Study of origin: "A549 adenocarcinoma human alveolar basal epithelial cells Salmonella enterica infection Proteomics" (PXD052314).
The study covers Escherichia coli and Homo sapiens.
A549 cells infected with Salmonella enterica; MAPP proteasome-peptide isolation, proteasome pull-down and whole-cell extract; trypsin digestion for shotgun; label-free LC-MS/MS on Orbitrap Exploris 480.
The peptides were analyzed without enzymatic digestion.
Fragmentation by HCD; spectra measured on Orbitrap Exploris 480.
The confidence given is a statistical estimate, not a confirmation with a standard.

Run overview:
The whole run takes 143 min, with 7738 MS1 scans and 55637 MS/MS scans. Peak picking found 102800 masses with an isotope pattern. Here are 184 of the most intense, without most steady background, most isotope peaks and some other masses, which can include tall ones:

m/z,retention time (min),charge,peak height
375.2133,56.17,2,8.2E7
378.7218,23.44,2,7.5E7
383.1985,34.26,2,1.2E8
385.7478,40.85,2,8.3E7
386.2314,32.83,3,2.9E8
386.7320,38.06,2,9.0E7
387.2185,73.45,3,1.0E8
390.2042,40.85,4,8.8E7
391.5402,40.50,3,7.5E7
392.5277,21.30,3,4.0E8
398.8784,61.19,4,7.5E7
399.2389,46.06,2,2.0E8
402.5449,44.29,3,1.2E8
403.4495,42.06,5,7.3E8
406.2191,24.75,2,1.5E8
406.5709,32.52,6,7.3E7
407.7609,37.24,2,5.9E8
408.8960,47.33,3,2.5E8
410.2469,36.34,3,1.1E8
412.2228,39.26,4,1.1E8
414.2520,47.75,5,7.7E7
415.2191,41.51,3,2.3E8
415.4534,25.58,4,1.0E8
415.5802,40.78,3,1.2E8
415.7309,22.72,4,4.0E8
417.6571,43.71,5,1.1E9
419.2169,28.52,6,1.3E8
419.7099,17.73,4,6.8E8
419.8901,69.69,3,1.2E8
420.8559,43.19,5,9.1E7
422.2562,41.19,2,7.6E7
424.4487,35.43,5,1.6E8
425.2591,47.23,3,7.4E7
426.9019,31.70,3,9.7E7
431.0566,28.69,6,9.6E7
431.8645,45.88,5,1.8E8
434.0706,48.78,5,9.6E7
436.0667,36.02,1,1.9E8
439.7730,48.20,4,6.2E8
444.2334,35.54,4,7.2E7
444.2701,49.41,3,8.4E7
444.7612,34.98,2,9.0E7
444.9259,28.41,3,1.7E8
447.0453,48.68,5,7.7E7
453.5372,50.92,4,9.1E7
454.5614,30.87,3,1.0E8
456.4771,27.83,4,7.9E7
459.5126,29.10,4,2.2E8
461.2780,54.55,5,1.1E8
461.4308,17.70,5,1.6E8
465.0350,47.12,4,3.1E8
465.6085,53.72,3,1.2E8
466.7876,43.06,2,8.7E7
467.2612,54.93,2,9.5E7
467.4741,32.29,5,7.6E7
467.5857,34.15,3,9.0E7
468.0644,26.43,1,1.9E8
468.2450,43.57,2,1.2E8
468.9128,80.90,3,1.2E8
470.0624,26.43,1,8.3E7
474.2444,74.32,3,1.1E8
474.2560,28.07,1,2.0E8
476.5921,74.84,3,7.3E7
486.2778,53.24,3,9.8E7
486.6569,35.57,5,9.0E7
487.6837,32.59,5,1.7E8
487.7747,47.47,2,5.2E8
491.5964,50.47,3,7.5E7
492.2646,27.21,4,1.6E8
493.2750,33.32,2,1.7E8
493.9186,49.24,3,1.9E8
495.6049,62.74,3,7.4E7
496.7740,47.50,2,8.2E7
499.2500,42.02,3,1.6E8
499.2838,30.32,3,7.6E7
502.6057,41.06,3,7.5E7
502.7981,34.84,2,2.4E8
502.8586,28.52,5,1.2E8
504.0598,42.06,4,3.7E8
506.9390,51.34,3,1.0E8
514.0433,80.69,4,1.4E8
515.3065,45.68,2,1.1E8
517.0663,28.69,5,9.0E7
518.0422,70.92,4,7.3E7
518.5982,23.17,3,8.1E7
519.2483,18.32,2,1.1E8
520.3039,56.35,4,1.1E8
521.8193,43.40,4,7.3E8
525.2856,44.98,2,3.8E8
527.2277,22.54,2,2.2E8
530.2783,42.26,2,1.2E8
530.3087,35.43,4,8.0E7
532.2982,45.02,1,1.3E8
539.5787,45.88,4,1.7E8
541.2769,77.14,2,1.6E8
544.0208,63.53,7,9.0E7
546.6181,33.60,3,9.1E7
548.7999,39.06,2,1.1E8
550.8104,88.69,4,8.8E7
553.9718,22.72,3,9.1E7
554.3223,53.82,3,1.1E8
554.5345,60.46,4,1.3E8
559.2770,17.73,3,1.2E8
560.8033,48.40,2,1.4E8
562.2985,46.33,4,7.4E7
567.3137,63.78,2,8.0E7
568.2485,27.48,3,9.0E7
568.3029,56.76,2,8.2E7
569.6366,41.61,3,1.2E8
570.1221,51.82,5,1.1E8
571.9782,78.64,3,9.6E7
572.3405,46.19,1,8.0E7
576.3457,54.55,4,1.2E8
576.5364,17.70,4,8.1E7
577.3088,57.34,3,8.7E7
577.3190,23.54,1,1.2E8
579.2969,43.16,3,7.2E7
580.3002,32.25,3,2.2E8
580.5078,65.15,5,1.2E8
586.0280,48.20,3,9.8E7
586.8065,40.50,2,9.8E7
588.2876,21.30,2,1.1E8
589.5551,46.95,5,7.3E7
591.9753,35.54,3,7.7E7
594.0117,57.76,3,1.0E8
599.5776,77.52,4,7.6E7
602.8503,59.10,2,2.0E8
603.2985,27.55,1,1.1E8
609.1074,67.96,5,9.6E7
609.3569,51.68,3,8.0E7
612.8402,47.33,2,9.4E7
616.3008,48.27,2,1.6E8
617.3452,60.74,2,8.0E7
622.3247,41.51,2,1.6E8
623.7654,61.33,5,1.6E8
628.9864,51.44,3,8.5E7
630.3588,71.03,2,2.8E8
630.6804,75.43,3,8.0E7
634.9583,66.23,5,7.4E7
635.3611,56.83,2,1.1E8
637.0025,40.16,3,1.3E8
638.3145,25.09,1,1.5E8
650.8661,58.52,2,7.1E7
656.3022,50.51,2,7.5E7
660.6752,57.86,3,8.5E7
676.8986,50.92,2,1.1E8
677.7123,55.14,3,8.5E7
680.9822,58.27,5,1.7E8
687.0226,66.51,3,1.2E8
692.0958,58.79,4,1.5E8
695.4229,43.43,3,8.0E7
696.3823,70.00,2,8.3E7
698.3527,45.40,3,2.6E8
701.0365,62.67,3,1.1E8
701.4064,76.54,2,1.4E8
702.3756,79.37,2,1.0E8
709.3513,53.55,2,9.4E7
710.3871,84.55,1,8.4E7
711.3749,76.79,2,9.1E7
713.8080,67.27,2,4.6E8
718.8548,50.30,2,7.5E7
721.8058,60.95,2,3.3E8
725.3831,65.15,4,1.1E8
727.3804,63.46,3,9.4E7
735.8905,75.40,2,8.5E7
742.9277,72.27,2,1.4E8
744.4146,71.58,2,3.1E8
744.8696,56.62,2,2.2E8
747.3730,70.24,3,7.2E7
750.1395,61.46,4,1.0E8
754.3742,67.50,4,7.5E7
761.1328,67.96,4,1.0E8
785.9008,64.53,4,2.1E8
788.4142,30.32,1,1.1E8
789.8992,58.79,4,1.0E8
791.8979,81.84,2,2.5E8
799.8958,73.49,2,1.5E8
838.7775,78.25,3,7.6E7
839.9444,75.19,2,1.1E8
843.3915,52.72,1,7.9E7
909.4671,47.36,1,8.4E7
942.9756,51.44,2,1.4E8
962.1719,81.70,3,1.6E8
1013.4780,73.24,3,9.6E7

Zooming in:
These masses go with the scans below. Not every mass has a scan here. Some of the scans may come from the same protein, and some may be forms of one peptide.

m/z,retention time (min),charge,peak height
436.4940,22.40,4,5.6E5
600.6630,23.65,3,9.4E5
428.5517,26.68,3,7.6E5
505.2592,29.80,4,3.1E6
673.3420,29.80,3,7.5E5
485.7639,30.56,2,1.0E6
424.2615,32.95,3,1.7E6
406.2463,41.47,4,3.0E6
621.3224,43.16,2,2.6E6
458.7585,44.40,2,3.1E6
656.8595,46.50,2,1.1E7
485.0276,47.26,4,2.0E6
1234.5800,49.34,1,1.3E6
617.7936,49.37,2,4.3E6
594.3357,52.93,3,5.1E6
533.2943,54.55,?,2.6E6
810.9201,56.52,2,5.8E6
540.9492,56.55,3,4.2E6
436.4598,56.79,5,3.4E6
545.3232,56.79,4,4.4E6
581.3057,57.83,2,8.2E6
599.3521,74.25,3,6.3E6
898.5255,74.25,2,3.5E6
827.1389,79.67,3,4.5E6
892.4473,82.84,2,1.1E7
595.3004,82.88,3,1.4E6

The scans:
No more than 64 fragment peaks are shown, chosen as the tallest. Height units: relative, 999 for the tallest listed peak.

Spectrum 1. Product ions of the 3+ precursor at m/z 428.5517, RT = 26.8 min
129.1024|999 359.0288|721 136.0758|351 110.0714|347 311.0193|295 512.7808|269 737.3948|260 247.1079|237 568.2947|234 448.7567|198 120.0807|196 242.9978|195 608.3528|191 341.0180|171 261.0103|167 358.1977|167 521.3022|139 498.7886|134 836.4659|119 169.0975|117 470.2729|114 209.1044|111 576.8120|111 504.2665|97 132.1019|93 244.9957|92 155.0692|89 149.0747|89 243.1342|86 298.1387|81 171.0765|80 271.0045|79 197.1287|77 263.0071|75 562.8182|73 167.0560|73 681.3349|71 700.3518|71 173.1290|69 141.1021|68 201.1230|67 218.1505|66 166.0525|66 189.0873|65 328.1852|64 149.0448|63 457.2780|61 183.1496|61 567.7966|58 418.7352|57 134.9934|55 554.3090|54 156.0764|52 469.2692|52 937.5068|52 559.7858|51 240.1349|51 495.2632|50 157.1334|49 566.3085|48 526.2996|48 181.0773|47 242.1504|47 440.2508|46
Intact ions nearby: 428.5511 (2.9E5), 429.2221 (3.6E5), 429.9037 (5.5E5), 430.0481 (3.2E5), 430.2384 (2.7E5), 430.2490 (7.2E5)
Plausible peptides:
1. MQSTVESAKRF [very high, 99%]
Source protein: C-1-tetrahydrofolate synthase, cytoplasmic (MTHFD1, P11586)
Peak identities:
y9++: 512.7808
y6+: 737.3948
y10-NH3++: 568.2947
imm(F): 120.0807
y5+: 608.3528
y7+: 836.4659
y10++: 576.8120
y9-NH3++: 504.2665
y10-H2O++: 567.7966
y7++: 418.7352
y8+: 937.5068
b10++: 559.7858

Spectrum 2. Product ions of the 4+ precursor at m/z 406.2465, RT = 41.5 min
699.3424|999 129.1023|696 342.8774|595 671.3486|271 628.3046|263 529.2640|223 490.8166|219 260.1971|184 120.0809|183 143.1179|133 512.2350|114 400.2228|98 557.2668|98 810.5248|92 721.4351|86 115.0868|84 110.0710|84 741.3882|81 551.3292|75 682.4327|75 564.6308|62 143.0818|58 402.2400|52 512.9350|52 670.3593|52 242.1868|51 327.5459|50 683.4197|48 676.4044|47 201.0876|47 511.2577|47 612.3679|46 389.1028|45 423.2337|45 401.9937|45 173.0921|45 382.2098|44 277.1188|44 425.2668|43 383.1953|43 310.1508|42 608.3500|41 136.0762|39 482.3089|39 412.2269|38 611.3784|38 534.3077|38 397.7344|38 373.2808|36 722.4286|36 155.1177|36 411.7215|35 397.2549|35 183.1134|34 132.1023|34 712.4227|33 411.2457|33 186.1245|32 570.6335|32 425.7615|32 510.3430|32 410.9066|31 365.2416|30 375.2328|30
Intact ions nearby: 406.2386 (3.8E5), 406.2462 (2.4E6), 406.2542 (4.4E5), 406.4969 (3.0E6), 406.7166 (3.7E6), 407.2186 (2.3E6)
Plausible peptides:
1. KAAEEIGIKATHIKL [very high, 99%]
Source protein: C-1-tetrahydrofolate synthase, cytoplasmic (MTHFD1, P11586)
Peak identities:
b5+: 529.2640
y9++: 490.8166
y2+: 260.1971
b5-NH3+: 512.2350
b4+: 400.2228
y7+: 810.5248
imm(H): 110.0710
y6+: 682.4327
y2-H2O+: 242.1868
y9+++: 327.5459
y12++: 676.4044
b5-H2O+: 511.2577
int ATHI: 423.2337
prec-NH3++++: 401.9937
b4-H2O+: 382.2098
b4-NH3+: 383.1953
int ATH: 310.1508
y9-NH3++: 482.3089
y5+: 611.3784
y3+: 373.2808
y7-NH3++: 397.2549
b2-NH3+: 183.1134
y1+: 132.1023
y4+: 510.3430
y10+++: 365.2416

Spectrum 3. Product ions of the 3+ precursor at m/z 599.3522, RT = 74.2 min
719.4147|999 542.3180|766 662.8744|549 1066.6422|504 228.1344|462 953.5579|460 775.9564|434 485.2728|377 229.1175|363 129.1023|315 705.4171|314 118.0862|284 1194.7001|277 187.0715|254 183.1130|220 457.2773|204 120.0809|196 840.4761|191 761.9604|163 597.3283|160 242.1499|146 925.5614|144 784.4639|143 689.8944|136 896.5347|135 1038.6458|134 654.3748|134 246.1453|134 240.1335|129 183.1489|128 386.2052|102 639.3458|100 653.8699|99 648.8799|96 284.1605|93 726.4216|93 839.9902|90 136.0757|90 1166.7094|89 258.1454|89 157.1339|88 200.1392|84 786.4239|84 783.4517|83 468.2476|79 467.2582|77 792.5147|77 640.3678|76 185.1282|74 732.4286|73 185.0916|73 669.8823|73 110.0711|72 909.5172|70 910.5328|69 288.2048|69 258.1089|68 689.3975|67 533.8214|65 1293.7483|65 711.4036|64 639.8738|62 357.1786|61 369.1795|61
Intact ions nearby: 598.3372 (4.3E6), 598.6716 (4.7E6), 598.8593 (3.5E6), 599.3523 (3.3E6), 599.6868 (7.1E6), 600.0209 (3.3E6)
Plausible peptides:
1. KEQVPGFTPRLAILQV [very high, 99%]
Source protein: C-1-tetrahydrofolate synthase, cytoplasmic (MTHFD1, P11586)
Peak identities:
b13++: 719.4147
b12++: 662.8744
y2-H2O+: 228.1344
b14++: 775.9564
b4+: 485.2728
y2-NH3+: 229.1175
y1+: 118.0862
a4+: 457.2773
imm(F): 120.0809
b12-H2O++ 13C: 654.3748
y2+: 246.1453
b2-H2O+: 240.1335
b3+: 386.2052
b6+: 639.3458
b12-H2O++: 653.8699
b15++: 839.9902
b2+: 258.1454
b7+: 786.4239
b4-NH3+: 468.2476
b4-H2O+: 467.2582
b3-NH3++: 185.0916
int EQV: 357.1786
b3-NH3+: 369.1795

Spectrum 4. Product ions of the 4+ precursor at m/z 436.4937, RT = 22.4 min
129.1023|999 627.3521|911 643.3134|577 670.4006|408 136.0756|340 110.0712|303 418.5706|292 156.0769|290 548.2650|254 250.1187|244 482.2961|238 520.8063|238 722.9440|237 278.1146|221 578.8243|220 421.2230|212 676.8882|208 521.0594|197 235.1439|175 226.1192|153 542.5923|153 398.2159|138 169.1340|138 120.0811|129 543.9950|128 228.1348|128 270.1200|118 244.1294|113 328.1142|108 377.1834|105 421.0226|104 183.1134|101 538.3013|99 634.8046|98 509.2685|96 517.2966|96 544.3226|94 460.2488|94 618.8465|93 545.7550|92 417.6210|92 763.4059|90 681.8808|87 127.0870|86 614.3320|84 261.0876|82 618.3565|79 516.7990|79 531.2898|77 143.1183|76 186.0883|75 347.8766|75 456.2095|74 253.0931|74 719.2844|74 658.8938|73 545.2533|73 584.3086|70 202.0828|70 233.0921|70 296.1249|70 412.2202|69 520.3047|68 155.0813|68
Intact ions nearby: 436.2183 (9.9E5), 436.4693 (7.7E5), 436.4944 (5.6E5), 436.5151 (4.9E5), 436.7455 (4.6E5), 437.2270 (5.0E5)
Plausible peptides:
1. INYVPDDKKPNGRKV [high, 90%]
Source protein: C-1-tetrahydrofolate synthase, cytoplasmic (MTHFD1, P11586)
Peak identities:
y11++: 627.3521
y6+: 670.4006
imm(Y): 136.0756
y11+++: 418.5706
y10++: 578.8243
y12++: 676.8882
b2+: 228.1348
int PDD: 328.1142
int NYV: 377.1834
y9+++: 347.8766
int PDDK: 456.2095
int PDDKK: 584.3086

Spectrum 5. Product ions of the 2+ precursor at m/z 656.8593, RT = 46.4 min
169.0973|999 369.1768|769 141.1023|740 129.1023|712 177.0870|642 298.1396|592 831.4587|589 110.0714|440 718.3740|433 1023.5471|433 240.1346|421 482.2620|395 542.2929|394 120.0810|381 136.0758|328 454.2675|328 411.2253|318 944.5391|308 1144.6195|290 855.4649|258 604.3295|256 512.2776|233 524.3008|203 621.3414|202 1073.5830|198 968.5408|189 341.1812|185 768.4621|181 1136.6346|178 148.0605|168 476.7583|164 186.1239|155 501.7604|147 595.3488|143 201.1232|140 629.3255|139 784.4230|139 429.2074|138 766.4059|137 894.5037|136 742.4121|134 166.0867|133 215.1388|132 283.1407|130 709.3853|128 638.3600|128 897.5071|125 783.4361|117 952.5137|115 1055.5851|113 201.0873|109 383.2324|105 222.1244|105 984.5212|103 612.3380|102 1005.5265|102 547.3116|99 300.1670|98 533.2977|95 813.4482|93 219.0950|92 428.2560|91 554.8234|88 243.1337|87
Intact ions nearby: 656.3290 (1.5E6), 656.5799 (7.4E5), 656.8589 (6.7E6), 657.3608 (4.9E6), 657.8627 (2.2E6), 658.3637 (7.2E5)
Plausible peptides:
1. APAEILNGKEISA [very high, 99%]
Source protein: C-1-tetrahydrofolate synthase, cytoplasmic (MTHFD1, P11586)
Peak identities:
b2+: 169.0973
b4+: 369.1768
a2+: 141.1023
y2+: 177.0870
int PAE: 298.1396
y8+: 831.4587
y7+: 718.3740
b10+: 1023.5471
b3+: 240.1346
b5+: 482.2620
a5+: 454.2675
int PAEI: 411.2253
y9+: 944.5391
y11+: 1144.6195
y6+: 604.3295
b10++: 512.2776
y12++: 621.3414
y10+: 1073.5830
a4+: 341.1812
b11+: 1136.6346
int GK: 186.1239
b6+: 595.3488
int IS: 201.1232
int NGKE: 429.2074
b8+: 766.4059
b9+: 894.5037
int EI-CO: 215.1388
b7+: 709.3853
int AE: 201.0873
b3-H2O+: 222.1244
b12++: 612.3380
y5+: 547.3116
int NGK: 300.1670
y8-H2O+: 813.4482
int EI: 243.1337

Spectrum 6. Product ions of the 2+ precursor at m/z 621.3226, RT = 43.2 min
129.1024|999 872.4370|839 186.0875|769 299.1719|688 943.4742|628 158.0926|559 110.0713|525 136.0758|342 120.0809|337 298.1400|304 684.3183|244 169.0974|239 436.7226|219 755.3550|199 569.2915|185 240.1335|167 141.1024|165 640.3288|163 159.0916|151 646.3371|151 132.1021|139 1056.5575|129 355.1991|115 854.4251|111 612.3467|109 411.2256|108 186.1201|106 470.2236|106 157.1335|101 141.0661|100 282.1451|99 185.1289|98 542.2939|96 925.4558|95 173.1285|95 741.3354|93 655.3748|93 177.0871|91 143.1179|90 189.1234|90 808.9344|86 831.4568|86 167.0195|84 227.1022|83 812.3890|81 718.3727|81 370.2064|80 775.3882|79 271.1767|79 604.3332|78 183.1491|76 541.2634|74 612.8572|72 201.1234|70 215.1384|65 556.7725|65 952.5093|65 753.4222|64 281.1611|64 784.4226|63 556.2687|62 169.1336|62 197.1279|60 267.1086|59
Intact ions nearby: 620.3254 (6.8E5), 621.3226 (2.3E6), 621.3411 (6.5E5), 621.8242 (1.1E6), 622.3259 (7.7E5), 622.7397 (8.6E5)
Plausible peptides:
1. NAIAPEKDVDGL [very high, 99%]
Source protein: C-1-tetrahydrofolate synthase, cytoplasmic (MTHFD1, P11586)
Peak identities:
y8+: 872.4370
b2+: 186.0875
b3+: 299.1719
y9+: 943.4742
a2+: 158.0926
int APE: 298.1400
int PEKDVD: 684.3183
int AP: 169.0974
y8++: 436.7226
int PEKDV: 569.2915
int AP-CO: 141.1024
y6+: 646.3371
y1+: 132.1021
y10+: 1056.5575
int PEK: 355.1991
y8-H2O+: 854.4251
int IAPE: 411.2256
int PEKD: 470.2236
int AI-CO: 157.1335
b3-NH3+: 282.1451
int AI: 185.1289
y9-H2O+: 925.4558
y2+: 189.1234
int PE: 227.1022
b4+: 370.2064
y7+: 775.3882
a3+: 271.1767
b3-H2O+: 281.1611

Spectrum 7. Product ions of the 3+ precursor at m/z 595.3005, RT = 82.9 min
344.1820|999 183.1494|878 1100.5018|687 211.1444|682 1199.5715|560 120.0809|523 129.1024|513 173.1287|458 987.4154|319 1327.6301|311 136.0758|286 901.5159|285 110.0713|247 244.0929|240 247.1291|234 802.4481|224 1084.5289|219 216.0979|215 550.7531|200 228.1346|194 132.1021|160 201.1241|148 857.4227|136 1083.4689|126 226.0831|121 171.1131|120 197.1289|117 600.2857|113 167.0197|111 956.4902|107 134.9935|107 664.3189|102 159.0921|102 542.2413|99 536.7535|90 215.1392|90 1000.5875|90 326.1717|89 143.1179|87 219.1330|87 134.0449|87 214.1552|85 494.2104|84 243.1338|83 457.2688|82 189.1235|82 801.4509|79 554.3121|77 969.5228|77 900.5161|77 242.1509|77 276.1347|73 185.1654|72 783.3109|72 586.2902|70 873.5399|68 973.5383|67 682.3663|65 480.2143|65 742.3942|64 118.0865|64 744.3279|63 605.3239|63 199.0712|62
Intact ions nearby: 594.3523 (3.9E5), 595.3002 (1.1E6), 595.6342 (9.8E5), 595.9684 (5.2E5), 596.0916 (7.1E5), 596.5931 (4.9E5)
Plausible peptides:
1. NEDSTVHGFLVQLPLD [very high, 99%]
Source protein: C-1-tetrahydrofolate synthase, cytoplasmic (MTHFD1, P11586)
Peak identities:
y3+: 344.1820
int LP-CO: 183.1494
b10+: 1100.5018
int LP: 211.1444
b11+: 1199.5715
imm(F): 120.0809
int TV-CO: 173.1287
b9+: 987.4154
b12+: 1327.6301
imm(H): 110.0713
b2+: 244.0929
y2+: 247.1291
a2+: 216.0979
b10++: 550.7531
int VQ: 228.1346
int TV: 201.1241
b10-NH3+: 1083.4689
b2-H2O+: 226.0831
b11++: 600.2857
b12++: 664.3189
b10-NH3++: 542.2413
y3-H2O+: 326.1717
y1+: 134.0449
int QL-CO: 214.1552
b9++: 494.2104
y4+: 457.2688
int QL: 242.1509

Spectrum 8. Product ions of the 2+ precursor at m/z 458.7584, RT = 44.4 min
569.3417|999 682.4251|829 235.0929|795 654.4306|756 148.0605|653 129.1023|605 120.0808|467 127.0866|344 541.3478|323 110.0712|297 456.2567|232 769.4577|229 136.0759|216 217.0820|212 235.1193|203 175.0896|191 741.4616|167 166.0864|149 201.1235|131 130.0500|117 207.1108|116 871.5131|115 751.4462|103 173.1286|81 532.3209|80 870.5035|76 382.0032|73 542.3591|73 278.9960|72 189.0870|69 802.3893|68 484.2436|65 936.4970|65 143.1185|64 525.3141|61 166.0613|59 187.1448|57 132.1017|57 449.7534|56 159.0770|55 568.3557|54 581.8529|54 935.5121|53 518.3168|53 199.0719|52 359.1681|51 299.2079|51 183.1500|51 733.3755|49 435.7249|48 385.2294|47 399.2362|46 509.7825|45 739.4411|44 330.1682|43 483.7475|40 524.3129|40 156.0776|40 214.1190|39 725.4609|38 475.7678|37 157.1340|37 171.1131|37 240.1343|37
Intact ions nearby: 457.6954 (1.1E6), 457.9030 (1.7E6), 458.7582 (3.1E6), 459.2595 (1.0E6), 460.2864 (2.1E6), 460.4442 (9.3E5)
Plausible peptides:
1. REIGLLSE [very high, 98%]
Source protein: C-1-tetrahydrofolate synthase, cytoplasmic (MTHFD1, P11586)
Peak identities:
b5+: 569.3417
b6+: 682.4251
y2+: 235.0929
a6+: 654.4306
y1+: 148.0605
a5+: 541.3478
b4+: 456.2567
b7+: 769.4577
y2-H2O+: 217.0820
a7+: 741.4616
int LS: 201.1235
y1-H2O+: 130.0500
b7-H2O+: 751.4462
int LS-CO: 173.1286
int IG-CO: 143.1185
prec-H2O++: 449.7534
b7++: 385.2294
b3+: 399.2362
y3-H2O+: 330.1682
int IG: 171.1131

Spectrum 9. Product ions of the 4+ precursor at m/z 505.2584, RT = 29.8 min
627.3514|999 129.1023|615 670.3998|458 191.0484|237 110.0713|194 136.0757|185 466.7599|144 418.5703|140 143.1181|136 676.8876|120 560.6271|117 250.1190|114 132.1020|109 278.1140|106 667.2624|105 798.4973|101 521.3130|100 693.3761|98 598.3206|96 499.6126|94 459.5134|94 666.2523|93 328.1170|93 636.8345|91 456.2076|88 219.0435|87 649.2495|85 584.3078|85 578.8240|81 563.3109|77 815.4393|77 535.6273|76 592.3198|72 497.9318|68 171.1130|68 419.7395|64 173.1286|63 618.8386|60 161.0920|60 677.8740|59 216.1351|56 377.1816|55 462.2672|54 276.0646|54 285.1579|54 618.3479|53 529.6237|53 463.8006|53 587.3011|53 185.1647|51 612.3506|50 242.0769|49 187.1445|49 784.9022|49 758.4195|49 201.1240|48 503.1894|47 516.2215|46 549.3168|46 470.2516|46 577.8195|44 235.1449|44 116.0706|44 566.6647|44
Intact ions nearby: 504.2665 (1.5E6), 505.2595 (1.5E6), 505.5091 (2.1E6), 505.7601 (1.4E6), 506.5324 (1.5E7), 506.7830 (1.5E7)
Compared with scan 4, this peptide measures about 275.06 Da heavier. The peaks in common include scan 4's y6+, y10++, y11++, y11+++ and y12++. Moved by the same mass: that scan's b2+ to 503.1894 (b5+ here).
Plausible peptides:
1. DCGINYVPDDKKPNGRKV [very high, 99%]
Source protein: C-1-tetrahydrofolate synthase, cytoplasmic (MTHFD1, P11586)
Peak identities:
y11++: 627.3514
y6+: 670.3998
a2+: 191.0484
imm(Y): 136.0757
y11+++: 418.5703
int GI-CO: 143.1181
y12++: 676.8876
int NY-CO: 250.1190
int NY: 278.1140
y7+: 798.4973
y9++: 521.3130
b6+: 666.2523
int PDD: 328.1170
int PDDK: 456.2076
b2+: 219.0435
int PDDKK: 584.3078
y10++: 578.8240
y14++: 815.4393
int GI: 171.1130
y11-NH3++: 618.8386
int NYV: 377.1816
b3+: 276.0646
int GIN: 285.1579
y11-H2O++: 618.3479
y8++: 463.8006
y13++: 758.4195
b5+: 503.1894

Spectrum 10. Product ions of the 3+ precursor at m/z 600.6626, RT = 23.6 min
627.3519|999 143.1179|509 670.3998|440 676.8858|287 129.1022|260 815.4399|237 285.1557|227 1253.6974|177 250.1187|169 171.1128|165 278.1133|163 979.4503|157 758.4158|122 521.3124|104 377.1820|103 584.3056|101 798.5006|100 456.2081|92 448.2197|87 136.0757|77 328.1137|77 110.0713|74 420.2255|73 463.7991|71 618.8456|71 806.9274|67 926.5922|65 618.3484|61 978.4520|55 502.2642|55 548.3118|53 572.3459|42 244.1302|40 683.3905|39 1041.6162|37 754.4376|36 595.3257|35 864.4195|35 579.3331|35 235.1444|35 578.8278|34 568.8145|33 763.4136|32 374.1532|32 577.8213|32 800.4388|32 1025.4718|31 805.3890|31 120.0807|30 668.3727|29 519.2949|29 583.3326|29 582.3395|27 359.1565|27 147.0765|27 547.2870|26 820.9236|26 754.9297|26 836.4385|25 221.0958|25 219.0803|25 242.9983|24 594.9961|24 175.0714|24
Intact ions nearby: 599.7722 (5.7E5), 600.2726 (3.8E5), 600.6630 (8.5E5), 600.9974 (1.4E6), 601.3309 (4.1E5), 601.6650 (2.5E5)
Compared with scan 4, this peptide measures about 57.02 Da heavier. Shared peaks include that scan's y6+, y10++, y11++ and y12++. Moved by the same mass: that scan's b2+ to 285.1557 (b3+ here).
Plausible peptides:
1. GINYVPDDKKPNGRKV [very high, 99%]
Source protein: C-1-tetrahydrofolate synthase, cytoplasmic (MTHFD1, P11586)
Peak identities:
y11++: 627.3519
a2+: 143.1179
y6+: 670.3998
y12++: 676.8858
y14++: 815.4399
b3+: 285.1557
y11+: 1253.6974
int NY-CO: 250.1187
b2+: 171.1128
int NY: 278.1133
y13++: 758.4158
y9++: 521.3124
int NYV: 377.1820
int PDDKK: 584.3056
y7+: 798.5006
int PDDK: 456.2081
b4+: 448.2197
imm(Y): 136.0757
int PDD: 328.1137
a4+: 420.2255
y8++: 463.7991
y11-H2O++ 13C: 618.8456
y14-NH3++: 806.9274
y8+: 926.5922
y11-H2O++: 618.3484
int DK: 244.1302
y9+: 1041.6162
y10++ 13C: 579.3331
y10++: 578.8278
y12-NH3++: 668.3727
a5+: 519.2949
int DDK: 359.1565
b5+: 547.2870

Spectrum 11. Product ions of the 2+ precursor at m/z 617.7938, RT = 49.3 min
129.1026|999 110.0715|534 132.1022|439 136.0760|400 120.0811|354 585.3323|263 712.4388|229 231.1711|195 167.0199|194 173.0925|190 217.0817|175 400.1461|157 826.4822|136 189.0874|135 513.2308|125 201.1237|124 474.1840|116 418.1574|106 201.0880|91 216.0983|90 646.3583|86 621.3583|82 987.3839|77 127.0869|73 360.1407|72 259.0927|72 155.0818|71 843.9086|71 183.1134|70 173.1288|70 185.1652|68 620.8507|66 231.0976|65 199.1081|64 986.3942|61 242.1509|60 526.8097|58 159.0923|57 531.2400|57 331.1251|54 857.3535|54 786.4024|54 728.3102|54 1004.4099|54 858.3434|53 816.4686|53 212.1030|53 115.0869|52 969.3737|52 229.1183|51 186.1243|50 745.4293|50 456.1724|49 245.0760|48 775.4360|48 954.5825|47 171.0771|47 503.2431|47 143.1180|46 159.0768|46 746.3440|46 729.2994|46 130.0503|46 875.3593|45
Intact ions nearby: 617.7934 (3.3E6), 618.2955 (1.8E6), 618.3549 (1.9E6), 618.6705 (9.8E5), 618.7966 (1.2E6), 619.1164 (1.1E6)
Plausible peptides:
1. SENSINTEEVI [very high, 99%]
Source protein: C-1-tetrahydrofolate synthase, cytoplasmic (MTHFD1, P11586)
Peak identities:
y1+: 132.1022
y2+: 231.1711
b2+: 217.0817
b4-H2O+: 400.1461
a2+: 189.0874
b5-H2O+: 513.2308
int NTEE: 474.1840
b4+: 418.1574
b9-NH3+: 987.3839
int TEE: 360.1407
b9-H2O+: 986.3942
b5+: 531.2400
b3+: 331.1251
b8-H2O+: 857.3535
b7-H2O+: 728.3102
b9+: 1004.4099
b8-NH3+: 858.3434
a5+: 503.2431
b7+: 746.3440
b7-NH3+: 729.2994

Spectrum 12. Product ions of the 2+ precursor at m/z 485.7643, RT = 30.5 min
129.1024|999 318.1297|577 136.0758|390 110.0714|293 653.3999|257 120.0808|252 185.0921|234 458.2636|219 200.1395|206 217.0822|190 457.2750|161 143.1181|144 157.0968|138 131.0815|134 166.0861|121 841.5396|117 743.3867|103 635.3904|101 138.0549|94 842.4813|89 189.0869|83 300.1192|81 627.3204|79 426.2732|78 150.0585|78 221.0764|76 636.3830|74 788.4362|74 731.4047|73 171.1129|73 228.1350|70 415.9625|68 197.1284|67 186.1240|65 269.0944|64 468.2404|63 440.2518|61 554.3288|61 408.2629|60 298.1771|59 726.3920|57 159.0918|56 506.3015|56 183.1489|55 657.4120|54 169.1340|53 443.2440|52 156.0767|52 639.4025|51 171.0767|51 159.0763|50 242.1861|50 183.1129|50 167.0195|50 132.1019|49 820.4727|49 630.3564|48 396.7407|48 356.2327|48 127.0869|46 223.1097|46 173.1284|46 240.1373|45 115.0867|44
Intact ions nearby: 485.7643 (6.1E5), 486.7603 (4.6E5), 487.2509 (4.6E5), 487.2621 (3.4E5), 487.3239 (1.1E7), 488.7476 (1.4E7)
Plausible peptides:
1. NLKTPVPSD [very high, 99%]
Source protein: C-1-tetrahydrofolate synthase, cytoplasmic (MTHFD1, P11586)
Peak identities:
y3+: 318.1297
b6+: 653.3999
a2+: 200.1395
b4+: 457.2750
y7+: 743.3867
b6-H2O+: 635.3904
y3-H2O+: 300.1192
int KTPV: 426.2732
y2+: 221.0764
b6-NH3+: 636.3830
b2+: 228.1350
b4-NH3+: 440.2518
b5+: 554.3288
int TPV: 298.1771
b8-NH3+: 820.4727
b3+: 356.2327

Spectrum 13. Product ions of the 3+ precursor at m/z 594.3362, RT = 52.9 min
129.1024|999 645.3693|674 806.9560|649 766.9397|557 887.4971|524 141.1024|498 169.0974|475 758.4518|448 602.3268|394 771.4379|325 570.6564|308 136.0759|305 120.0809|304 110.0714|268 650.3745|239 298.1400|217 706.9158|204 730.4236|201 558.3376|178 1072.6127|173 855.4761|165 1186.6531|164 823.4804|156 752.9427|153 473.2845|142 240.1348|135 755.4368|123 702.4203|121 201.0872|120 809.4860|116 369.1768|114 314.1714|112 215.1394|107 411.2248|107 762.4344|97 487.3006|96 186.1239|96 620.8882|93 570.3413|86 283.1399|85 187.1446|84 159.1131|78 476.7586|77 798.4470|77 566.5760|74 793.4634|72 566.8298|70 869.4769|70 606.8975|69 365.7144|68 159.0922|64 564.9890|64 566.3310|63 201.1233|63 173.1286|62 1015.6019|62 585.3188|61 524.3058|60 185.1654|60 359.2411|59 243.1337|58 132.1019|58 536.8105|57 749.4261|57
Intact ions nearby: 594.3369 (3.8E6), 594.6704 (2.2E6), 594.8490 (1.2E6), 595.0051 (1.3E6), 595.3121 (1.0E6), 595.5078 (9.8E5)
Compared with scan 5, the neutral mass is about 468.28 Da heavier. Recurring here: scan 5's b2+, b3+ and b4+. Moved by the same mass, divided by the ion's charge: that scan's y2+ to 645.3693 (y6+ here), y6+ to 1072.6127 (y10+ here), y7+ to 1186.6531 (y11+ here), y12++ to 855.4761 (y16++ here).
Plausible peptides:
1. APAEILNGKEISAQIRA [very high, 99%]
Source protein: C-1-tetrahydrofolate synthase, cytoplasmic (MTHFD1, P11586)
Peak identities:
y6+: 645.3693
y15++: 806.9560
y8+: 887.4971
a2+: 141.1024
b2+: 169.0974
y7+: 758.4518
y14++: 771.4379
y16+++: 570.6564
y12++: 650.3745
int PAE: 298.1400
y13++: 706.9158
y5+: 558.3376
y10+: 1072.6127
y16++: 855.4761
y11+: 1186.6531
b3+: 240.1348
int AE: 201.0872
b4+: 369.1768
int AEI: 314.1714
int EI-CO: 215.1394
int PAEI: 411.2248
y14-H2O++: 762.4344
y4+: 487.3006
int GK: 186.1239
y15-NH3++: 798.4470
int IS: 201.1233
int IS-CO: 173.1286
y11-NH3++: 585.3188
int PAEIL: 524.3058
y3+: 359.2411
int EI: 243.1337
y10++: 536.8105

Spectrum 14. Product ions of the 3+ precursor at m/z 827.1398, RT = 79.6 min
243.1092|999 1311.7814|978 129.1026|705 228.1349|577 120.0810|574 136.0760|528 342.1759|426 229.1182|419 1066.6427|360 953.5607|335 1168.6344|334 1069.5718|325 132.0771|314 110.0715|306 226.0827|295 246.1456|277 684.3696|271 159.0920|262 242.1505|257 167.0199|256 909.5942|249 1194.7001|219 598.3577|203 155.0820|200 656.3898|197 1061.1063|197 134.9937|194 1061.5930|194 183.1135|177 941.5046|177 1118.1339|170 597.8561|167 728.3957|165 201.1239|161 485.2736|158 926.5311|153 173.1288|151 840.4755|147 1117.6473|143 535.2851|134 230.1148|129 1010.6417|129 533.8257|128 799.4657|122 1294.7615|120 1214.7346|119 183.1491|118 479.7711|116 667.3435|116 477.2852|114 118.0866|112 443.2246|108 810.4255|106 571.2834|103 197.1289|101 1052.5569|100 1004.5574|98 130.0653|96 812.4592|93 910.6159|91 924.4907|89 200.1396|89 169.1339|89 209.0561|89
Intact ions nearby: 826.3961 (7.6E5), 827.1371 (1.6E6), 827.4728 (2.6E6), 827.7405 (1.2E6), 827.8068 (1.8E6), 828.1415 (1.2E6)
Compared with scan 3, this peptide measures about 683.36 Da heavier. Recurring here: scan 3's y1+ and y2+. Shifted by that mass, divided by the ion's charge: that scan's b2+ to 941.5046 (b8+ here), b3+ to 1069.5718 (b9+ here), b4+ to 1168.6344 (b10+ here), b12++ to 1004.5574 (b18++ here), b13++ to 1061.1063 (b19++ here).
Plausible peptides:
1. NQVTQLKEQVPGFTPRLAILQV [very high, 99%]
Source protein: C-1-tetrahydrofolate synthase, cytoplasmic (MTHFD1, P11586)
Peak identities:
b2+: 243.1092
y12+: 1311.7814
y2-H2O+: 228.1349
imm(F): 120.0810
b3+: 342.1759
y2-NH3+: 229.1182
b10+: 1168.6344
b9+: 1069.5718
b2-NH3+: 226.0827
y2+: 246.1456
b6+: 684.3696
int QL: 242.1505
y8+: 909.5942
int PG: 155.0820
y12++: 656.3898
b19++: 1061.1063
int VT-H2O: 183.1135
b8+: 941.5046
int VT: 201.1239
int KEQV: 485.2736
int VT-CO: 173.1288
b20++: 1117.6473
b9++: 535.2851
int TQ: 230.1148
y9+: 1010.6417
y12-NH3+: 1294.7615
y11+: 1214.7346
b6-NH3+: 667.3435
y1+: 118.0866
b4+: 443.2246
b5+: 571.2834
int VP: 197.1289
b9-NH3+: 1052.5569
b18++: 1004.5574
b7+: 812.4592
b8-NH3+: 924.4907
int VP-CO: 169.1339

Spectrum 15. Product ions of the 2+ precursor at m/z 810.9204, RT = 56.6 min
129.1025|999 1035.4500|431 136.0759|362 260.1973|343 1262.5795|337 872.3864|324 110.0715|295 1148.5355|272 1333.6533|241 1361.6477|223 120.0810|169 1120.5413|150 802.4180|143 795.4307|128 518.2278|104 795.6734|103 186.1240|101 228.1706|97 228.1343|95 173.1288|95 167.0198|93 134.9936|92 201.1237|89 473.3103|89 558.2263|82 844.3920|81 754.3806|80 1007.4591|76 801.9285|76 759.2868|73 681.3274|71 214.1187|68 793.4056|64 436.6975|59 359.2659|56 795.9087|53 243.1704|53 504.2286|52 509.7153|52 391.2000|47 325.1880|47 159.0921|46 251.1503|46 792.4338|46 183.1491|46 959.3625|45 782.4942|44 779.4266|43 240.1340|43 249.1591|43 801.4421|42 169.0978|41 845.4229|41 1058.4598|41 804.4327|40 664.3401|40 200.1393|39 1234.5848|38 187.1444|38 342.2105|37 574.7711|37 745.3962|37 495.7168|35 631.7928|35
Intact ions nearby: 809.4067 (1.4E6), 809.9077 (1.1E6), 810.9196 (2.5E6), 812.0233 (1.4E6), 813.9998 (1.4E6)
Plausible peptides:
1. GNRDDSNLYINVKL [very high, 99%]
Source protein: C-1-tetrahydrofolate synthase, cytoplasmic (MTHFD1, P11586)
Peak identities:
b9+: 1035.4500
imm(Y): 136.0759
y2+: 260.1973
b11+: 1262.5795
b8+: 872.3864
b10+: 1148.5355
a12+: 1333.6533
b12+: 1361.6477
a10+: 1120.5413
b9++: 518.2278
int NV-CO: 186.1240
int VK: 228.1706
int NL: 228.1343
y4+: 473.3103
b5+: 558.2263
a8+: 844.3920
a9+: 1007.4591
b12++: 681.3274
int NV: 214.1187
b8++: 436.6975
y3+: 359.2659
y2-NH3+: 243.1704
b9-NH3++: 509.7153
int NLY: 391.2000
int NL-CO: 200.1393
a11+: 1234.5848
b10++: 574.7711
b11++: 631.7928

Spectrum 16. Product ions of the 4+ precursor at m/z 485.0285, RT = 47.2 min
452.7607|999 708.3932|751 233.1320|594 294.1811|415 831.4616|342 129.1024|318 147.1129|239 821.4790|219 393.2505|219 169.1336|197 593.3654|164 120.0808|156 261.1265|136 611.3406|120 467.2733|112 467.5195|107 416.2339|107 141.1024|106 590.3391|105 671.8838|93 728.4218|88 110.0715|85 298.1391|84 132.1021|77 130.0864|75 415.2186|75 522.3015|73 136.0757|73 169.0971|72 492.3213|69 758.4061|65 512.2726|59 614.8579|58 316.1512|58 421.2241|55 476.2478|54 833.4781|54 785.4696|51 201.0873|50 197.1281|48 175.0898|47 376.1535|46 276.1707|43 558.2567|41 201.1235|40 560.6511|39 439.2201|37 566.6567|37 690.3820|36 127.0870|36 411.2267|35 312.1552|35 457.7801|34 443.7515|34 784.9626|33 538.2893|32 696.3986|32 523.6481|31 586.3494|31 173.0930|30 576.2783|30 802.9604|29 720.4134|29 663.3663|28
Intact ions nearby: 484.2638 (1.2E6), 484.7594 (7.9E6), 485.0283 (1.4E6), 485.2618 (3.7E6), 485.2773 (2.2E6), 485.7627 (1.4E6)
Against scan 13, this peptide measures about 156.10 Da heavier. The peaks in common include scan 13's b2+. Moved by the same mass, divided by the ion's charge: scan 13's y10++ to 614.8579 (y11++ here), y12++ to 728.4218 (y13++ here), y13++ to 784.9626 (y14++ here).
Plausible peptides:
1. APAEILNGKEISAQIRAR [high, 90%]
Source protein: C-1-tetrahydrofolate synthase, cytoplasmic (MTHFD1, P11586)
Peak identities:
a2+: 141.1024
y16+++: 590.3391
y12++: 671.8838
y13++: 728.4218
y9++: 522.3015
b2+: 169.0971
b10++: 512.2726
y11++: 614.8579
y14++ 13C: 785.4696
y15+++: 566.6567
y8++: 457.7801
y14++: 784.9626
y14+++: 523.6481
y10++: 586.3494
y12-NH3++: 663.3663
Probable co-eluting peptide: M[Oxidation]LDTVVFK [z=2] - y1+ 147.1129, b2+ 261.1265, y2+ 294.1811, b3+ 376.1535, y3+ 393.2505, y4+ 492.3213, y5+ 593.3654, y6+ 708.3932, y7+ 821.4790

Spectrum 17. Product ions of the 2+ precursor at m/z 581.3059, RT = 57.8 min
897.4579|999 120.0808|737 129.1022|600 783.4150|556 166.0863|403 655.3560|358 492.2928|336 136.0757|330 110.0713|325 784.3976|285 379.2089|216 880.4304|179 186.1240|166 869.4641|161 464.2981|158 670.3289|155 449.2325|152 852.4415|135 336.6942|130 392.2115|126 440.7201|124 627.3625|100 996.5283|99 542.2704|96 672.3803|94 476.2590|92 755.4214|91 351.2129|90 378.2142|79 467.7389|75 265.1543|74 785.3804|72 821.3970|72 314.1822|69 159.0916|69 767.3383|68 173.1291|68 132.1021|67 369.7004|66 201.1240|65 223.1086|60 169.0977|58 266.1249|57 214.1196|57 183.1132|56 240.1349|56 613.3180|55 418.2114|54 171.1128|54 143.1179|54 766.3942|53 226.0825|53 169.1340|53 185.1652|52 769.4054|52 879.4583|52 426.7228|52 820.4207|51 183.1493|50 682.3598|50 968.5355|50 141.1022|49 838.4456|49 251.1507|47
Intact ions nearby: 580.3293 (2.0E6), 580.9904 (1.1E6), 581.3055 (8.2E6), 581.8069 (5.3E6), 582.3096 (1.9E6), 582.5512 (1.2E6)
Plausible peptides:
1. LGAHLYQNVF [very high, 99%]
Source protein: C-1-tetrahydrofolate synthase, cytoplasmic (MTHFD1, P11586)
Peak identities:
b8+: 897.4579
imm(F): 120.0808
b7+: 783.4150
y1+: 166.0863
b6+: 655.3560
b5+: 492.2928
imm(Y): 136.0757
imm(H): 110.0713
b4+: 379.2089
b8-NH3+: 880.4304
int NV-CO: 186.1240
a8+: 869.4641
a5+: 464.2981
b8++: 449.2325
b7++: 392.2115
b8-NH3++: 440.7201
a6+: 627.3625
b9+: 996.5283
int HLYQ: 542.2704
a7+: 755.4214
a4+: 351.2129
y2+: 265.1543
int GAH: 266.1249
int NV: 214.1196
b2+: 171.1128
a2+: 143.1179
b7-NH3+: 766.3942
a9+: 968.5355
int HL: 251.1507

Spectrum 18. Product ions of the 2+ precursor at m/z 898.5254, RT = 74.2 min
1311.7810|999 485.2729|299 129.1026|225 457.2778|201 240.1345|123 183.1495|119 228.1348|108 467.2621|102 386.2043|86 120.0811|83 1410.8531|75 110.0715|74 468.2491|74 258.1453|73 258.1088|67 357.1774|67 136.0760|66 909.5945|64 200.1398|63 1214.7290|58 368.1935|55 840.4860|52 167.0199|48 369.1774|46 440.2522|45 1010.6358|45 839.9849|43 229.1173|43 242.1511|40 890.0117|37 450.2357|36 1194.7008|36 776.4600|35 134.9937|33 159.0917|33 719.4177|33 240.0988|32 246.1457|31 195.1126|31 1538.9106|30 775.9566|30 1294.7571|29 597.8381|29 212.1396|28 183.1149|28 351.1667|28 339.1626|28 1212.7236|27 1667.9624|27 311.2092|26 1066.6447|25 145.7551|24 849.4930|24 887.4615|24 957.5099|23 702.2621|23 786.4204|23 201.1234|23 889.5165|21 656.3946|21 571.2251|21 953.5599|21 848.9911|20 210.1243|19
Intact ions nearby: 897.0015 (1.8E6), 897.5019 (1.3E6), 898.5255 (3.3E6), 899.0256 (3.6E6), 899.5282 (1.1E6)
The same neutral mass as scan 3, in a different charge state and at about the same time. Recurring here: scan 3's b2+, b3+, b4+, b7+, b13++, b14++, b15++ and y2+.
Plausible peptides:
1. KEQVPGFTPRLAILQV [very high, 99%]
Source protein: C-1-tetrahydrofolate synthase, cytoplasmic (MTHFD1, P11586)
Peak identities:
y12+: 1311.7810
b4+: 485.2729
a4+: 457.2778
b2-H2O+: 240.1345
y2-H2O+: 228.1348
b4-H2O+: 467.2621
b3+: 386.2043
imm(F): 120.0811
y13+: 1410.8531
b4-NH3+: 468.2491
b2+: 258.1453
int EQ: 258.1088
int EQV: 357.1774
y8+: 909.5945
y11+: 1214.7290
b3-H2O+: 368.1935
b15++ 13C: 840.4860
b3-NH3+: 369.1774
y9+: 1010.6358
b15++: 839.9849
y2-NH3+: 229.1173
int LQ: 242.1511
prec-NH3++: 890.0117
b14++ 13C: 776.4600
b13++: 719.4177
int EQ-H2O: 240.0988
y2+: 246.1457
y14+: 1538.9106
b14++: 775.9566
y12-NH3+: 1294.7571
y15+: 1667.9624
b8+: 887.4615
b7+: 786.4204
prec-H2O++: 889.5165
y12++: 656.3946

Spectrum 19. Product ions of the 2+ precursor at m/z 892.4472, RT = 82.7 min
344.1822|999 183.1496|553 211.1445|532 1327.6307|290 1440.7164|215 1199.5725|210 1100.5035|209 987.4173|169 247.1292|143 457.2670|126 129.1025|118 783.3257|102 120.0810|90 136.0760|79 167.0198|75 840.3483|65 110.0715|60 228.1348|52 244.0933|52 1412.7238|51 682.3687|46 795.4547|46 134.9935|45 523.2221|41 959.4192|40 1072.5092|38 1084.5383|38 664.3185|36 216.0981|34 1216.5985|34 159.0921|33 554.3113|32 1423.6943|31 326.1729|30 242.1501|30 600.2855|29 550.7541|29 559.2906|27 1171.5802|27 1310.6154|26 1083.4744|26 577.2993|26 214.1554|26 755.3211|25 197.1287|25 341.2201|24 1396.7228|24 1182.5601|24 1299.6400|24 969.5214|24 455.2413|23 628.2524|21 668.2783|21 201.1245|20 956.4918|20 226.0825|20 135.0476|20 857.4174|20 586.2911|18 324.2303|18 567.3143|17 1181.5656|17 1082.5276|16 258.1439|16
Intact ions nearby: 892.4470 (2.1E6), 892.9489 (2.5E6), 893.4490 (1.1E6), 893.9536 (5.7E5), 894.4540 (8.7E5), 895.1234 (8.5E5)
Same neutral mass as scan 7, at another charge and at about the same time. Shared peaks include scan 7's b10++, b11+, b11++, b12+, b12++, y2+, y3+ and y4+.
Plausible peptides:
1. NEDSTVHGFLVQLPLD [very high, 99%]
Source protein: C-1-tetrahydrofolate synthase, cytoplasmic (MTHFD1, P11586)
Peak identities:
y3+: 344.1822
int LP-CO: 183.1496
int LP: 211.1445
b12+: 1327.6307
b13+: 1440.7164
b11+: 1199.5725
b10+: 1100.5035
b9+: 987.4173
y2+: 247.1292
y4+: 457.2670
b7+: 783.3257
imm(F): 120.0810
b8+: 840.3483
imm(H): 110.0715
int VQ: 228.1348
b2+: 244.0933
a13+: 1412.7238
a9+: 959.4192
a10+: 1072.5092
b12++: 664.3185
a2+: 216.0981
b13-NH3+: 1423.6943
y3-H2O+: 326.1729
int QL: 242.1501
b11++: 600.2855
b10++: 550.7541
a11+: 1171.5802
b10-NH3+: 1083.4744
int QL-CO: 214.1554
int LVQ: 341.2201
a12+: 1299.6400
int HGFL: 455.2413
b6-H2O+: 628.2524
int TV: 201.1245
b2-H2O+: 226.0825
int LPL: 324.2303
y5-H2O+: 567.3143
b11-H2O+: 1181.5656

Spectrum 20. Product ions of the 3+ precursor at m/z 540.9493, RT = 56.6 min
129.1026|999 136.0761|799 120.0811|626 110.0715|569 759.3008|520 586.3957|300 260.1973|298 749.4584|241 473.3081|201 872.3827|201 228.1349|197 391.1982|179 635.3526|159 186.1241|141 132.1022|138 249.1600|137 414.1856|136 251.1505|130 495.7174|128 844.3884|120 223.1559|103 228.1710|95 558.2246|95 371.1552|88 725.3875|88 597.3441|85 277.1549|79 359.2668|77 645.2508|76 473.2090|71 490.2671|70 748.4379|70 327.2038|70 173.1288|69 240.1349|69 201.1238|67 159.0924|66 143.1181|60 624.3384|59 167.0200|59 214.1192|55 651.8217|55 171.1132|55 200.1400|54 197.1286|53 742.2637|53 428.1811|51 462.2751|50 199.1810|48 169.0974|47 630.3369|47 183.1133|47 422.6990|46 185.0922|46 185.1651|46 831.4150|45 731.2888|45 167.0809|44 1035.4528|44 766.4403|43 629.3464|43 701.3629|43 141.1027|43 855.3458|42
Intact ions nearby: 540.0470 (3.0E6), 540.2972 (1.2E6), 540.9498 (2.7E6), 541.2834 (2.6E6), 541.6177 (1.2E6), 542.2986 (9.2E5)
Same neutral mass as scan 15, at another charge and at about the same time. Recurring here: that scan's b5+, b8+, b9+, y2+, y3+ and y4+.
Plausible peptides:
1. GNRDDSNLYINVKL [very high, 99%]
Source protein: C-1-tetrahydrofolate synthase, cytoplasmic (MTHFD1, P11586)
Peak identities:
imm(Y): 136.0761
b7+: 759.3008
y5+: 586.3957
y2+: 260.1973
y6+: 749.4584
y4+: 473.3081
b8+: 872.3827
int NLY: 391.1982
y1+: 132.1022
a8+: 844.3884
b5+: 558.2246
b7-H2O++: 371.1552
y12++: 725.3875
y3+: 359.2668
b6+: 645.2508
int YINV: 490.2671
int INV: 327.2038
b7-NH3+: 742.2637
b8-NH3++: 428.1811
b9+: 1035.4528
b8-NH3+: 855.3458

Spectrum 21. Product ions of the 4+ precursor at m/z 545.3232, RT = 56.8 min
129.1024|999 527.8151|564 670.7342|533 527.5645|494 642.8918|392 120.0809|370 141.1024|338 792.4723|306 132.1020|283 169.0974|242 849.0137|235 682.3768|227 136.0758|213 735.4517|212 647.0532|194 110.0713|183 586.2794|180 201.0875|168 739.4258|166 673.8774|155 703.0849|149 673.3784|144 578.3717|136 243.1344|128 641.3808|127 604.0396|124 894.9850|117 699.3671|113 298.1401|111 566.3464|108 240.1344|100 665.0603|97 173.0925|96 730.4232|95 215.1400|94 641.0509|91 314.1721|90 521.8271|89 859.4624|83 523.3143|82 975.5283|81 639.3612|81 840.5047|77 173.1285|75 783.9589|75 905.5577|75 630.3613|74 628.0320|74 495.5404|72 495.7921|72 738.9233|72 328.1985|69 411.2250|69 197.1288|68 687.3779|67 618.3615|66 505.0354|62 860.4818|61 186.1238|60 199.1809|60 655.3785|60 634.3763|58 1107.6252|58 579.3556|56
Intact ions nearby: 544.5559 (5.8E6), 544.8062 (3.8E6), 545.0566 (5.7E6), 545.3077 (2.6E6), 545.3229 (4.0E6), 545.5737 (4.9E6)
Relative to scan 16, the neutral mass is about 241.18 Da heavier. The peaks in common include that scan's b2+. Shifted by that mass, divided by the ion's charge: scan 16's y8++ to 578.3717 (y10++ here), y9++ to 642.8918 (y11++ here), y11++ to 735.4517 (y13++ here), y12++ to 792.4723 (y14++ here), y13++ to 849.0137 (y15++ here).
Plausible peptides:
1. APAEILNGKEISAQIRARLK [very high, 99%]
Source protein: C-1-tetrahydrofolate synthase, cytoplasmic (MTHFD1, P11586)
Peak identities:
y1-H2O+: 129.1024
y19++++ 13C: 527.8151
y18+++: 670.7342
y19++++: 527.5645
y11++: 642.8918
a2+: 141.1024
y14++: 792.4723
b2+: 169.0974
y15++: 849.0137
y13++: 735.4517
y17+++: 647.0532
y19+++: 703.0849
y10++: 578.3717
y16+++: 604.0396
int PAE: 298.1401
y15+++: 566.3464
b3+: 240.1344
int AEI: 314.1721
y9++: 521.8271
y15-NH3++: 840.5047
y14-NH3++: 783.9589
y16++: 905.5577
int PAEI: 411.2250
y11-NH3++: 634.3763

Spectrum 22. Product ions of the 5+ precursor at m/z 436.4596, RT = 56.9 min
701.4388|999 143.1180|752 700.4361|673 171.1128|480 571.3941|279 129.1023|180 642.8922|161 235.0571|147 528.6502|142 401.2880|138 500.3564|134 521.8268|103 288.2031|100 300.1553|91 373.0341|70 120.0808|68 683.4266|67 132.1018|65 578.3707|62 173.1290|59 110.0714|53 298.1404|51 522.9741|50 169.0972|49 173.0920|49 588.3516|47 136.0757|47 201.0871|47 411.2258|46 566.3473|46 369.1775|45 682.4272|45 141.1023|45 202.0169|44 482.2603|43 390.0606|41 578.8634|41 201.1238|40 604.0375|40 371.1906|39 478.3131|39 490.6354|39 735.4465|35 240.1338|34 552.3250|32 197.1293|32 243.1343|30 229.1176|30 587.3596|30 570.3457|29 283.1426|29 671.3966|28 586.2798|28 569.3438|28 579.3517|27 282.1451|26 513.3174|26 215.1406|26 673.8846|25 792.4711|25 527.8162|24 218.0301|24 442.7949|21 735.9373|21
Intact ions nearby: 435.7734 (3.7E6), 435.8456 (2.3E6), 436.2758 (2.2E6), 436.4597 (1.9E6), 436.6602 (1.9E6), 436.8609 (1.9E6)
Same neutral mass as scan 21, in a different charge state and at about the same time. Recurring here: that scan's b3+, y9++, y10++, y11++, y13++, y14++, y15+++ and y16+++.
Plausible peptides:
1. APAEILNGKEISAQIRARLK [high, 90%]
Source protein: C-1-tetrahydrofolate synthase, cytoplasmic (MTHFD1, P11586)
Peak identities:
y1-H2O+: 129.1023
y11++: 642.8922
y14+++: 528.6502
y9++: 521.8268
y10++: 578.3707
b2+: 169.0972
y15+++: 566.3473
b4+: 369.1775
a2+: 141.1023
b5+: 482.2603
y16+++: 604.0375
y8++: 478.3131
y13+++: 490.6354
y13++: 735.4465
b3+: 240.1338
y9-NH3++: 513.3174
y14++: 792.4711
y7++: 442.7949

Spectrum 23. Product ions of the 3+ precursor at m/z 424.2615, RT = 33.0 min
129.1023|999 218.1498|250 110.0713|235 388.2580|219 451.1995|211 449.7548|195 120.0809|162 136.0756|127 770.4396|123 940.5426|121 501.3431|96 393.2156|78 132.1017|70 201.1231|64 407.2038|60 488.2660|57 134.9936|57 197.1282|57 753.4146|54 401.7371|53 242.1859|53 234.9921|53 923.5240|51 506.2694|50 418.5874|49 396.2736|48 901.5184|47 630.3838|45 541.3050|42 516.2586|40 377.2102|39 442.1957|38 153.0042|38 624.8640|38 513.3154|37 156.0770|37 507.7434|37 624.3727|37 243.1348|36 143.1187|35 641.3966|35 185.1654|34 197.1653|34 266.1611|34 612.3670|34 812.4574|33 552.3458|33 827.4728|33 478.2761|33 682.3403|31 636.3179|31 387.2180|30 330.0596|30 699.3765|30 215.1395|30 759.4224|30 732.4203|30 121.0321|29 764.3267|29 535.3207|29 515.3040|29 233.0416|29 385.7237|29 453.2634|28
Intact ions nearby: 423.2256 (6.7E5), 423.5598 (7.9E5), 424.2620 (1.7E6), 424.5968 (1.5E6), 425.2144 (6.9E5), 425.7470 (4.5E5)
Plausible peptides:
1. KLKAAEEIGIKA [very high, 99%]
Source protein: C-1-tetrahydrofolate synthase, cytoplasmic (MTHFD1, P11586)
Peak identities:
y2+: 218.1498
y4+: 388.2580
b7+: 770.4396
b9+: 940.5426
y5+: 501.3431
y2-NH3+: 201.1231
b7-NH3+: 753.4146
b2+: 242.1859
b9-NH3+: 923.5240
prec-NH3+++: 418.5874
y6+: 630.3838
b7-NH3++: 377.2102
b6-NH3+: 624.3727
b6+: 641.3966
y6-H2O+: 612.3670
y8-H2O+: 812.4574
y7+: 759.4224
y10++: 515.3040
b7++: 385.7237

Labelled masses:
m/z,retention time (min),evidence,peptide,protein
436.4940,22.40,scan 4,INYVPDDKKPNGRKV,MTHFD1
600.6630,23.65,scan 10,GINYVPDDKKPNGRKV,MTHFD1
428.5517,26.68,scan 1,MQSTVESAKRF,MTHFD1
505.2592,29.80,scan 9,DCGINYVPDDKKPNGRKV,MTHFD1
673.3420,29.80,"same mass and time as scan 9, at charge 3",DCGINYVPDDKKPNGRKV,MTHFD1
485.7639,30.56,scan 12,NLKTPVPSD,MTHFD1
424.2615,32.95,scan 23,KLKAAEEIGIKA,MTHFD1
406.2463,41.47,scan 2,KAAEEIGIKATHIKL,MTHFD1
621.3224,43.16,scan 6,NAIAPEKDVDGL,MTHFD1
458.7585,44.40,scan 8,REIGLLSE,MTHFD1
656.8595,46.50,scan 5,APAEILNGKEISA,MTHFD1
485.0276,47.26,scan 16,APAEILNGKEISAQIRAR,MTHFD1
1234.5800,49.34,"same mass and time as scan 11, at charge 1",SENSINTEEVI,MTHFD1
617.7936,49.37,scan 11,SENSINTEEVI,MTHFD1
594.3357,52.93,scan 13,APAEILNGKEISAQIRA,MTHFD1
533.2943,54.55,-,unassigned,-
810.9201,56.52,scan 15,GNRDDSNLYINVKL,MTHFD1
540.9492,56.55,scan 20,GNRDDSNLYINVKL,MTHFD1
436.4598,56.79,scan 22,APAEILNGKEISAQIRARLK,MTHFD1
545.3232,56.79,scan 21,APAEILNGKEISAQIRARLK,MTHFD1
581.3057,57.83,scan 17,LGAHLYQNVF,MTHFD1
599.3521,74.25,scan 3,KEQVPGFTPRLAILQV,MTHFD1
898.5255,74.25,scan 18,KEQVPGFTPRLAILQV,MTHFD1
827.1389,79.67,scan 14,NQVTQLKEQVPGFTPRLAILQV,MTHFD1
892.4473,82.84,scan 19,NEDSTVHGFLVQLPLD,MTHFD1
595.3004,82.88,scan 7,NEDSTVHGFLVQLPLD,MTHFD1

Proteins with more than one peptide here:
- Scans 1, 2, 3, 4, 5, 6, 7, 8, 9, 10, 11, 12, 13, 14, 15, 16, 17, 18, 19, 20, 21, 22 and 23: 19 peptides of C-1-tetrahydrofolate synthase, cytoplasmic (MTHFD1, P11586). These scans cover residues 2-72, 89-127, 235-252, 284-294, 311-319, 336-343 and 397-406 of its 935 residues.